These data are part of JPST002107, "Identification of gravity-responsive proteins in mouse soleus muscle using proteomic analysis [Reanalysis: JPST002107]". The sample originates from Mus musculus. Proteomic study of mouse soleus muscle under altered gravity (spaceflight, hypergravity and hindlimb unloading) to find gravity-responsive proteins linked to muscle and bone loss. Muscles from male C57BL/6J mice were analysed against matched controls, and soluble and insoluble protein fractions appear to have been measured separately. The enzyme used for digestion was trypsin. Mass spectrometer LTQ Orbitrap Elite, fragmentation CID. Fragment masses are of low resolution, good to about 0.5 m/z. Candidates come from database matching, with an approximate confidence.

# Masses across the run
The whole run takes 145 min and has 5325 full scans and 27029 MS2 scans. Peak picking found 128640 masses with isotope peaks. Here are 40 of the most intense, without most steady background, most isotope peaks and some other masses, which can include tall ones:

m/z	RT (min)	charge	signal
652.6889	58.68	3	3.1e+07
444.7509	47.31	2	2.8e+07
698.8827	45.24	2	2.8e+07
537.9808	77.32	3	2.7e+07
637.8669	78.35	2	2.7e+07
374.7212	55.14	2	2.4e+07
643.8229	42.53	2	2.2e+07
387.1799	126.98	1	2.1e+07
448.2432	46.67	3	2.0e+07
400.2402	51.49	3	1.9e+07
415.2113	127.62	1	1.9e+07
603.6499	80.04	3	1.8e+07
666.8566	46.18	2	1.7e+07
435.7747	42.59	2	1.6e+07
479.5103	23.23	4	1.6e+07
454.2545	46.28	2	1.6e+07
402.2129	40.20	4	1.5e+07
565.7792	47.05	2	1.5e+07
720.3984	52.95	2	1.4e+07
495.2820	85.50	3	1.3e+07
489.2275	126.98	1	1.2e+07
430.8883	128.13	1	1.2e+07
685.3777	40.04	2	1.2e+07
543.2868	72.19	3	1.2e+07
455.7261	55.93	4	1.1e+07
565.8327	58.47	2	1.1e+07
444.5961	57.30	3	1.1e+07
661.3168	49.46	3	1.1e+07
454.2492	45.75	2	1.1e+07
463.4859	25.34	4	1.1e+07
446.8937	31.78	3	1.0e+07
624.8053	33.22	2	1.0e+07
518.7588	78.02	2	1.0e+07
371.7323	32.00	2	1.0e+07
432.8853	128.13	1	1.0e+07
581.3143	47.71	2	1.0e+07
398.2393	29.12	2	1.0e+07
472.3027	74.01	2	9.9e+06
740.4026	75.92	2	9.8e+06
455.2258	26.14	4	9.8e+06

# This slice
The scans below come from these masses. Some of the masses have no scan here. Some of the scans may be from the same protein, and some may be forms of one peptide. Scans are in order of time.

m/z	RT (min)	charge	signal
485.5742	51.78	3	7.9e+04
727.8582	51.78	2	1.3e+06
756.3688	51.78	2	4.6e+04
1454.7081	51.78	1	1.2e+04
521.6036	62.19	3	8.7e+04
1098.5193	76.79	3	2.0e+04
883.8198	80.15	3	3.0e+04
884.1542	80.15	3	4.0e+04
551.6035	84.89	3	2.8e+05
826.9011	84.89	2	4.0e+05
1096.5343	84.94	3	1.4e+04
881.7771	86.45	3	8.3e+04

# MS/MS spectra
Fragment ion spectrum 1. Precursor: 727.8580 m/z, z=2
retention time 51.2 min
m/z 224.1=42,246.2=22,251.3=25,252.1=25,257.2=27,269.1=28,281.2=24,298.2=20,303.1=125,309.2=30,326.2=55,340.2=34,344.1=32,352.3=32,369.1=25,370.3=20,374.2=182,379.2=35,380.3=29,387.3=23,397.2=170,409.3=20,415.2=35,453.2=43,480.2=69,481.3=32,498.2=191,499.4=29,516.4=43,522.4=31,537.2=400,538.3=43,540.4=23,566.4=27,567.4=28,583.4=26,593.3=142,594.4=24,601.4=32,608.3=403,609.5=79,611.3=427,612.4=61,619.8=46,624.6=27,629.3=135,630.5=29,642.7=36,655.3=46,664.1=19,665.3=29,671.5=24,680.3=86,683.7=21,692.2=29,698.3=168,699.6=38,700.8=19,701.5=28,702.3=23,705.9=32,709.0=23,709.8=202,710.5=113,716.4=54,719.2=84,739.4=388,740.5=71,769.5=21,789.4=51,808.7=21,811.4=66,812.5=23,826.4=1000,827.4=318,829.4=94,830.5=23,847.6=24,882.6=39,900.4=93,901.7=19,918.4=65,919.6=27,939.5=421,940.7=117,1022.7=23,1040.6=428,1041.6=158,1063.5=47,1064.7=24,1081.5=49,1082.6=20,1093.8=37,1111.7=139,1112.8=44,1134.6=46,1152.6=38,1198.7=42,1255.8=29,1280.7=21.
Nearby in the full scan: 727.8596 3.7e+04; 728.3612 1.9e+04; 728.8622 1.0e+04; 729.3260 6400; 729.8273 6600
Best hit: AGAGSATLSMAYAGAR
Confidence: 99%
From: Malate dehydrogenase, mitochondrial (Mdh2, P08249)
Identified fragments: 246.2 (y2), 303.1 (y3), 374.2 (y4), 537.2 (y5), 608.3 (y6), 739.4 (y7), 826.4 (y8), 939.5 (y9), 1040.6 (y10), 1111.7 (y11), 1198.7 (y12), 257.2 (b4), 344.1 (b5), 415.2 (b6), 629.3 (b8), 716.4 (b9), 918.4 (b11), 1081.5 (b12), 1152.6 (b13), 1280.7 (b15), 326.2 (b5-H2O), 397.2 (b6-H2O), 498.2 (b7-H2O), 611.3 (b8-H2O), 698.3 (b9-H2O), 829.4 (b10-H2O), 900.4 (b11-H2O), 1063.5 (b12-H2O), 387.3 (a6), 601.4 (a8), 719.2 (precursor-H2O++), 499.4 (b7-H2O isotope), 538.3 (y5 isotope), 609.5 (y6 isotope), 612.4 (b8-H2O isotope), 630.5 (b8 isotope), 740.5 (y7 isotope), 827.4 (y8 isotope), 830.5 (b10-H2O isotope), 919.6 (b11 isotope), 940.7 (y9 isotope), 1041.6 (y10 isotope), 1064.7 (b12-H2O isotope), 1082.6 (b12 isotope), 1112.8 (y11 isotope)

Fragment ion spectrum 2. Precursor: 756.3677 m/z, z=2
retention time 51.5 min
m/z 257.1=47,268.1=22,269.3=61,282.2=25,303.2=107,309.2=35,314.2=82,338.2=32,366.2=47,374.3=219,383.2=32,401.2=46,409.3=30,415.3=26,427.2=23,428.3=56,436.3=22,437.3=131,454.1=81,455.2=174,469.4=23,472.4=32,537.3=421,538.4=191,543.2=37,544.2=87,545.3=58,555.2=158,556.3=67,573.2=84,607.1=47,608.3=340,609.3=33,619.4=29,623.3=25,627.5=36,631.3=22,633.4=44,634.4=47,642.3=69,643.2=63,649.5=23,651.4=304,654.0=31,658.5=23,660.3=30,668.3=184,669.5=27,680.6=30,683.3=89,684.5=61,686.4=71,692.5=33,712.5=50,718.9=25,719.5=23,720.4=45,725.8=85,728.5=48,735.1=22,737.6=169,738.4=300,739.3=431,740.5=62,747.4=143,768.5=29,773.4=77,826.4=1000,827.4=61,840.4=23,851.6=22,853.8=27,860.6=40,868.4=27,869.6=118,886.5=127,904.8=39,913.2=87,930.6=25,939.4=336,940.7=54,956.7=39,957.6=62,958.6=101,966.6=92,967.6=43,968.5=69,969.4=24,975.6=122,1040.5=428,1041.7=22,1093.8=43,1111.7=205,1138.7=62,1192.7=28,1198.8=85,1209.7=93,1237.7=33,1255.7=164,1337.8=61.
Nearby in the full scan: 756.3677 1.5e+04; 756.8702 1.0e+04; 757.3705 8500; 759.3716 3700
Relative to scan 1, the neutral mass is about 57.02 Da heavier. The peaks in common include scan 1's y5, y6, y7, y8, y9, y10, y11 and y12. Moved by the same mass: scan 1's b4 to 314.2, b5 to 401.2, b6 to 472.4, b8 to 686.4, b9 to 773.4.
Best hit: [+57.0215]-AGAGSATLSMAYAGAR
Confidence: 70%
Could also be: something else [30%]
From: Malate dehydrogenase, mitochondrial (Mdh2, P08249), if the peptide is right
Identified fragments: 303.2 (y3), 374.3 (y4), 537.3 (y5), 608.3 (y6), 739.3 (y7), 826.4 (y8), 939.4 (y9), 1040.5 (y10), 1111.7 (y11), 1198.8 (y12), 1255.7 (y13), 257.1 (b3), 314.2 (b4), 401.2 (b5), 472.4 (b6), 573.2 (b7), 686.4 (b8), 773.4 (b9), 975.6 (b11), 1138.7 (b12), 1209.7 (b13), 1337.8 (b15), 1237.7 (y13-H2O), 383.2 (b5-H2O), 454.1 (b6-H2O), 555.2 (b7-H2O), 668.3 (b8-H2O), 886.5 (b10-H2O), 957.6 (b11-H2O), 747.4 (precursor-H2O++), 538.4 (y5 isotope), 556.3 (b7-H2O isotope), 609.3 (y6 isotope), 669.5 (b8-H2O isotope), 740.5 (y7 isotope), 827.4 (y8 isotope), 1041.7 (y10 isotope)

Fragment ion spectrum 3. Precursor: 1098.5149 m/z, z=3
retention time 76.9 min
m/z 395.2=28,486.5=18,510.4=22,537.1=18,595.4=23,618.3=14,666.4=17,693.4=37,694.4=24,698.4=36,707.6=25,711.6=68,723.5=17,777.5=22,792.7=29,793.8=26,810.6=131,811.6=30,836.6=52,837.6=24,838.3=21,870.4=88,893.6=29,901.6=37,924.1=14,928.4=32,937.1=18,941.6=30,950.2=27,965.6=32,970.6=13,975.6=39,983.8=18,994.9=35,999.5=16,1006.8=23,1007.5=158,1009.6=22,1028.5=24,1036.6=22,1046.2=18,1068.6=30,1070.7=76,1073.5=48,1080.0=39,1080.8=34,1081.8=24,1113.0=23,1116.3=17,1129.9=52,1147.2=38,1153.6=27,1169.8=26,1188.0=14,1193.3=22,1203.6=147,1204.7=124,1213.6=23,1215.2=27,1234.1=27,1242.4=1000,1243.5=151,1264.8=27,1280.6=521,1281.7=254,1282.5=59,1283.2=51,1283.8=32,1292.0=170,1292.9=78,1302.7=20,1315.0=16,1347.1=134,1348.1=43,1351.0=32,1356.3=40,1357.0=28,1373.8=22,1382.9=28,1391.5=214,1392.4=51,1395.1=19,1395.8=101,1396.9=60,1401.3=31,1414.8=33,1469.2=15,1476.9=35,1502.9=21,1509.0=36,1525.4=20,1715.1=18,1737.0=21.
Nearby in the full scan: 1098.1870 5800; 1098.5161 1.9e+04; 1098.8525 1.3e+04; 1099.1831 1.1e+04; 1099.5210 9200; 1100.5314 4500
Best hit: LVEGLAQVPQ[+0.9840]GHC[+57.0215]EEHLDPLSIYC[+57.0215]EQDR
Confidence: 90%
From: Tripartite motif-containing protein 72 (Trim72, Q1XH17)
Identified fragments: 870.4 (y6), 1070.7 (y8), 1280.6 (y10), 1395.8 (y11), 1242.4 (y20++), 1292.0 (y21++), 1356.3 (y22++), 1391.5 (y23++), 1476.9 (y25++), 711.6 (b7), 810.6 (b8), 1036.6 (b10), 893.6 (b16++), 950.2 (b17++), 1007.5 (b18++), 1347.1 (y22-H2O++), 1373.8 (b13-NH3), 1203.6 (b22-H2O++), 811.6 (b8 isotope), 1281.7 (y10 isotope), 1396.9 (y11 isotope)

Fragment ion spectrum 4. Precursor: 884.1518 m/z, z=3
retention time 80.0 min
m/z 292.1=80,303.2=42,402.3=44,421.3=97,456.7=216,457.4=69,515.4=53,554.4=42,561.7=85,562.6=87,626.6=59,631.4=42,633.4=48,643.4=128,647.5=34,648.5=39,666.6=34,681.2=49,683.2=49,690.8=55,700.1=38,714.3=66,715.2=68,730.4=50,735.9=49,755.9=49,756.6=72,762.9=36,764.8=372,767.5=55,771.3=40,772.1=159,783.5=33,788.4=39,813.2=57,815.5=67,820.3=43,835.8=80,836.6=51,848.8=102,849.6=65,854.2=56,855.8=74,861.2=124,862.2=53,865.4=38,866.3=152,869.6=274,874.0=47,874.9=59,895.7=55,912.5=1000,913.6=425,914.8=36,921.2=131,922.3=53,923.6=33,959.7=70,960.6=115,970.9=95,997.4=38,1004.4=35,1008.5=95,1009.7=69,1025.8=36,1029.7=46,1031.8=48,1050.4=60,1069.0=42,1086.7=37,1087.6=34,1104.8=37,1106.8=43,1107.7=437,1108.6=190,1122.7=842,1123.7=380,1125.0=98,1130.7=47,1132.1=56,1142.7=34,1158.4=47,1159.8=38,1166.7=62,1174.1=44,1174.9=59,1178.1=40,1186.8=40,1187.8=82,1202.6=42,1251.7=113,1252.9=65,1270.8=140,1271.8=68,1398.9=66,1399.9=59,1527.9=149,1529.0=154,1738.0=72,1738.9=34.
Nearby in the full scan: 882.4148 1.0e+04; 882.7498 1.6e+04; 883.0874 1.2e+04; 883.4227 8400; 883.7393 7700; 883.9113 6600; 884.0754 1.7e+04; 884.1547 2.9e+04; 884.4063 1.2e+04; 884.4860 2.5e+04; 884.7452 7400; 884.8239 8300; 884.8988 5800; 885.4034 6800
Best hit: KLAQQYYLVYQEPIPTAQLVQR picked at isotope +1
Confidence: 65%
Could also be: KLAQQYYLVYQ[+0.9840]EPIPTAQLVQR [20%]; something else [15%]
The 1 Da shift has two readings: isotope or deamidation.
From: Proteasome subunit alpha type-2 (Psma2, P49722)
Identified fragments (first sequence): 303.2 (y2), 402.3 (y3), 515.4 (y4), 643.4 (y5), 815.5 (y7), 912.5 (y8), 456.7 (y8++), 1025.8 (y9), 1122.7 (y10), 561.7 (y10++), 1251.7 (y11), 772.1 (y13++), 1008.5 (b8), 1107.7 (b9), 1270.8 (b10), 1398.9 (b11), 700.1 (b11++), 1527.9 (b12), 764.8 (b12++), 1738.0 (b14), 869.6 (b14++), 1125.0 (b19++), 913.6 (y8 isotope), 1009.7 (b8 isotope), 1108.6 (b9 isotope), 1123.7 (y10 isotope), 1271.8 (b10 isotope), 1399.9 (b11 isotope), 1529.0 (b12 isotope), 1738.9 (b14 isotope)

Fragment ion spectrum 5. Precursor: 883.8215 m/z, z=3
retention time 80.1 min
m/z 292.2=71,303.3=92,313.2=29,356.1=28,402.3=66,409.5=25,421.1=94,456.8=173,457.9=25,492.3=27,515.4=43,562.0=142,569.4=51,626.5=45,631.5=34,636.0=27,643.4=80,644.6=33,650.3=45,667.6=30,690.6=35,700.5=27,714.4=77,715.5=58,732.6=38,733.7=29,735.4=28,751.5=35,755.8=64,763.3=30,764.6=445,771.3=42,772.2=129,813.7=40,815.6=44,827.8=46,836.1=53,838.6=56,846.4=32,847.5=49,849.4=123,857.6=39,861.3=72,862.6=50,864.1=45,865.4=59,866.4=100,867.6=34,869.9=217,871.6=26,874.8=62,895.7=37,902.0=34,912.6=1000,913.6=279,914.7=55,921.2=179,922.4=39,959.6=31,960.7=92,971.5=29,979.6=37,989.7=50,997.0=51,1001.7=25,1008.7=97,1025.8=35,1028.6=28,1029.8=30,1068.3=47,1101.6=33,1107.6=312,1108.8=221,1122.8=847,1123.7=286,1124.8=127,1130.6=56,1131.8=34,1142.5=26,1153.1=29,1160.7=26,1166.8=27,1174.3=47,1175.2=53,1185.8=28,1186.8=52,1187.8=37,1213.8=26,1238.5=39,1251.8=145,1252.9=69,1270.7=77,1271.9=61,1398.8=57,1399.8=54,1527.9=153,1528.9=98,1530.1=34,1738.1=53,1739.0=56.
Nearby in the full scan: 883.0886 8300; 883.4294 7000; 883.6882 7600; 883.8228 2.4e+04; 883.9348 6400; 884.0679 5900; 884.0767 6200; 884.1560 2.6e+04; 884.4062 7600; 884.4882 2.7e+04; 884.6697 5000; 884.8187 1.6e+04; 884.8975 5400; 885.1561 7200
Best hit: KLAQQYYLVYQEPIPTAQLVQR
Confidence: 99%
From: Proteasome subunit alpha type-2 (Psma2, P49722)
Identified fragments: 303.3 (y2), 402.3 (y3), 515.4 (y4), 643.4 (y5), 815.6 (y7), 912.6 (y8), 456.8 (y8++), 1025.8 (y9), 1122.8 (y10), 562.0 (y10++), 1251.8 (y11), 690.6 (y12++), 772.2 (y13++), 313.2 (b3), 569.4 (b5), 732.6 (b6), 1008.7 (b8), 1107.6 (b9), 1270.7 (b10), 1398.8 (b11), 1527.9 (b12), 764.6 (b12++), 869.9 (b14++), 1068.3 (b18++), 1174.3 (b20++), 644.6 (y5 isotope), 913.6 (y8 isotope), 1108.8 (b9 isotope), 1123.7 (y10 isotope), 1252.9 (y11 isotope), 1271.9 (b10 isotope), 1399.8 (b11 isotope), 1528.9 (b12 isotope)

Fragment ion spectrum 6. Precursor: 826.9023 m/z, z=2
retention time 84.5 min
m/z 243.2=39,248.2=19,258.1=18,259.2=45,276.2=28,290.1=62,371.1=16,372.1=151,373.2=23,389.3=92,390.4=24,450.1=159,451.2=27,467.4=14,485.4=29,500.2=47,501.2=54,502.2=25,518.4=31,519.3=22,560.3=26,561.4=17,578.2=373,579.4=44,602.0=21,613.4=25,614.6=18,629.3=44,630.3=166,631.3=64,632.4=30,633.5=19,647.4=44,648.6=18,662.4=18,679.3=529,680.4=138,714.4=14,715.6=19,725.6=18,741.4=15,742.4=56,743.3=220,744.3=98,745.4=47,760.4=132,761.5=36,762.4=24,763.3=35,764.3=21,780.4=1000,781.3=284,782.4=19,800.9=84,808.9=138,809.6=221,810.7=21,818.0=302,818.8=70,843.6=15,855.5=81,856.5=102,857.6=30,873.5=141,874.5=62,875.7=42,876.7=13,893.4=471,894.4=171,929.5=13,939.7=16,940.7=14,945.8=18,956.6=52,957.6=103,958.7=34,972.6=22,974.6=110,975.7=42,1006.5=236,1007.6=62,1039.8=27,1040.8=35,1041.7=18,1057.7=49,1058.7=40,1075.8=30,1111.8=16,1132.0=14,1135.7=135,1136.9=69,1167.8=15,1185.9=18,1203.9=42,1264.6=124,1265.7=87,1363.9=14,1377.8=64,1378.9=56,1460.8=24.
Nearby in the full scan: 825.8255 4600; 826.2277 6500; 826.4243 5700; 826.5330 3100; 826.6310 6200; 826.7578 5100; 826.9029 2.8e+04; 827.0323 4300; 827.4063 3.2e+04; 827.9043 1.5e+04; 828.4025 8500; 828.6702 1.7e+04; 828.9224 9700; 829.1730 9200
Best hit: QFLEELLTTQC[+57.0215]DR
Confidence: 99%
From: Myosin regulatory light chain 11 (Myl11, P97457)
Identified fragments: 290.1 (y2), 450.1 (y3), 578.2 (y4), 679.3 (y5), 780.4 (y6), 893.4 (y7), 1006.5 (y8), 1135.7 (y9), 1264.6 (y10), 1377.8 (y11), 276.2 (b2), 389.3 (b3), 518.4 (b4), 647.4 (b5), 760.4 (b6), 873.5 (b7), 974.6 (b8), 560.3 (y4-H2O), 259.2 (b2-NH3), 372.1 (b3-NH3), 500.2 (b4-H2O), 501.2 (b4-NH3), 629.3 (b5-H2O), 630.3 (b5-NH3), 742.4 (b6-H2O), 743.3 (b6-NH3), 855.5 (b7-H2O), 856.5 (b7-NH3), 956.6 (b8-H2O), 957.6 (b8-NH3), 1057.7 (b9-H2O), 1460.8 (b12-H2O), 248.2 (a2), 818.0 (precursor-H2O++), 373.2 (b3-NH3 isotope), 390.4 (b3 isotope), 451.2 (y3 isotope), 631.3 (b5-NH3 isotope), 648.6 (b5 isotope), 680.4 (y5 isotope), 744.3 (b6-NH3 isotope), 761.5 (b6 isotope), 781.3 (y6 isotope), 857.6 (b7-NH3 isotope), 874.5 (b7 isotope), 894.4 (y7 isotope), 958.7 (b8-NH3 isotope), 975.7 (b8 isotope), 1007.6 (y8 isotope), 1136.9 (y9 isotope), 1265.7 (y10 isotope), 1378.9 (y11 isotope)

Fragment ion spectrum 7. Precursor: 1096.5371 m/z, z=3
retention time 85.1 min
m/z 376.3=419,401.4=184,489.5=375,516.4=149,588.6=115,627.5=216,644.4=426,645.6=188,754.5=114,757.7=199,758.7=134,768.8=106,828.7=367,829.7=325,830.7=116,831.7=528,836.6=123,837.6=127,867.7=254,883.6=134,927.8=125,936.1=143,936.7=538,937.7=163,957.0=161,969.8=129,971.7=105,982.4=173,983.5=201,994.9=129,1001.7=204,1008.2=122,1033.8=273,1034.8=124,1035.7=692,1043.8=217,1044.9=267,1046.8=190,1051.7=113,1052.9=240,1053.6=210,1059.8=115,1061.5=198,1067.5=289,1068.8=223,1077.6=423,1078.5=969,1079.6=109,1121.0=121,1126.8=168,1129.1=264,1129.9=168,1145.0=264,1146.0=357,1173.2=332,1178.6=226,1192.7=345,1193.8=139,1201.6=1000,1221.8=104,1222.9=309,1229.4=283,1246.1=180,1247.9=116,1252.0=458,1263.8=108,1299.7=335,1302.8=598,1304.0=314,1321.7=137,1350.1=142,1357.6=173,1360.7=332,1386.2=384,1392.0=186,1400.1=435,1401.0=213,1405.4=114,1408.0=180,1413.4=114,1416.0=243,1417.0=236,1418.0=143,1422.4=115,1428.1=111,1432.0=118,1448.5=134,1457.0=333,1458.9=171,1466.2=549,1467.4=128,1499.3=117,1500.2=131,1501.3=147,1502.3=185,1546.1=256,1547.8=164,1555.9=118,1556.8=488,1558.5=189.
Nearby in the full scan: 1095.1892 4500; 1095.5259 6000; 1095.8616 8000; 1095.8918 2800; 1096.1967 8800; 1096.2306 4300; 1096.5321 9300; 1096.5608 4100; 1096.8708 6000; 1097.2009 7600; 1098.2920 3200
Best hit: LNDHFPLVVWQTGSGTQTN[+0.9840]M[+15.9949]NVNEVISNR
Confidence: 45%
Could also be: LNDHFPLVVWQTGSGTQTNM[+15.9949]N[+0.9840]VNEVISNR [30%]; LNDHFPLVVWQTGSGTQTNM[+15.9949]NVNEVISNR picked at isotope +1 [10%]; LNDHFPLVVWQTGSGTQ[+0.9840]TNM[+15.9949]NVNEVISNR [5%]
From: Fumarate hydratase, mitochondrial (Fh, P97807)
Identified fragments (first sequence): 376.3 (y3), 489.5 (y4), 588.6 (y5), 831.7 (y7), 1044.9 (y9), 768.8 (y13++), 627.5 (b5), 837.6 (b7), 936.7 (b8), 1035.7 (b9), 1221.8 (b10), 754.5 (b13++), 1229.4 (b22++), 1400.1 (b25++), 1457.0 (b26++), 937.7 (b8 isotope)

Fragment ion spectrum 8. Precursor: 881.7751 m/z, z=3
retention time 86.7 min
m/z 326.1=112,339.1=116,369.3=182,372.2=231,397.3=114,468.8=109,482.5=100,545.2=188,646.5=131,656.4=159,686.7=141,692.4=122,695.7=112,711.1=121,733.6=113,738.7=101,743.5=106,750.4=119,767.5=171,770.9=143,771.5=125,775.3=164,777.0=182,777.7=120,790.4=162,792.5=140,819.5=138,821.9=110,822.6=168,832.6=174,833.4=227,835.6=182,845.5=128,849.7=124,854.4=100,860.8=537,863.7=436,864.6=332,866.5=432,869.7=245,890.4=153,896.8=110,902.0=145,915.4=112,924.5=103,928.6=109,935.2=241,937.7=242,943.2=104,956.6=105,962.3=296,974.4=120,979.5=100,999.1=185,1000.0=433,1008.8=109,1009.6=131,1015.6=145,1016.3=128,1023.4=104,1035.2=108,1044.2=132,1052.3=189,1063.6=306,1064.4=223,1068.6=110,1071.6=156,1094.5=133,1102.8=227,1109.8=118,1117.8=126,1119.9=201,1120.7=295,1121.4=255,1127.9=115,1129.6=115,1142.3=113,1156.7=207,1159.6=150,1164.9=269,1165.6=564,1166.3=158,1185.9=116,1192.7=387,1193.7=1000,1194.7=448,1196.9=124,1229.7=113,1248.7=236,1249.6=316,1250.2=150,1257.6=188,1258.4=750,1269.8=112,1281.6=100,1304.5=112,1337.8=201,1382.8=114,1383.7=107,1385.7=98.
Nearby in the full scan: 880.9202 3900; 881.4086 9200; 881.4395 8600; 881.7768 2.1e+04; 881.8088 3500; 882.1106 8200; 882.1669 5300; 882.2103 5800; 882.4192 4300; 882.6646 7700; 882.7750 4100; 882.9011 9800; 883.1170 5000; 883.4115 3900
Best hit: KQFLEELLTTQC[+57.0215]DRFSQEEIK picked at isotope +1
Confidence: 55%
Could also be: KQFLEELLTTQ[+0.9840]C[+57.0215]DRFSQEEIK [30%]; something else [15%]
The 1 Da shift has two readings: isotope or deamidation.
From: Myosin regulatory light chain 11 (Myl11, P97457), if the peptide is right
Identified fragments (first sequence): 656.4 (y10++), 770.9 (y12++), 1063.6 (y17++), 1193.7 (y19++), 1257.6 (y20++), 775.3 (b6), 1127.9 (b18++), 646.5 (y5 or b5), 999.1 (y16++ or b16++), 1248.7 (b20++ or y20-H2O++)

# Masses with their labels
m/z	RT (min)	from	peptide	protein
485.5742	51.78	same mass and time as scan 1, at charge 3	AGAGSATLSMAYAGAR	Mdh2
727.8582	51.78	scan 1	AGAGSATLSMAYAGAR	Mdh2
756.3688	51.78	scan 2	[+57.0215]-AGAGSATLSMAYAGAR (uncertain)	Mdh2, if the peptide is right
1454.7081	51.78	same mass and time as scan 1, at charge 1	AGAGSATLSMAYAGAR	Mdh2
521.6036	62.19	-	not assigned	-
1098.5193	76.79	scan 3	LVEGLAQVPQ[+0.9840]GHC[+57.0215]EEHLDPLSIYC[+57.0215]EQDR	Trim72
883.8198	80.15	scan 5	KLAQQYYLVYQEPIPTAQLVQR	Psma2
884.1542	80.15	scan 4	KLAQQYYLVYQEPIPTAQLVQR picked at isotope +1 (uncertain)	Psma2
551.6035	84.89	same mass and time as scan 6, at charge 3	QFLEELLTTQC[+57.0215]DR	Myl11
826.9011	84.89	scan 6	QFLEELLTTQC[+57.0215]DR	Myl11
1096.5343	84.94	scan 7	LNDHFPLVVWQTGSGTQTN[+0.9840]M[+15.9949]NVNEVISNR (modification uncertain)	Fh
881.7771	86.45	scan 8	KQFLEELLTTQC[+57.0215]DRFSQEEIK picked at isotope +1 (uncertain)	Myl11, if the peptide is right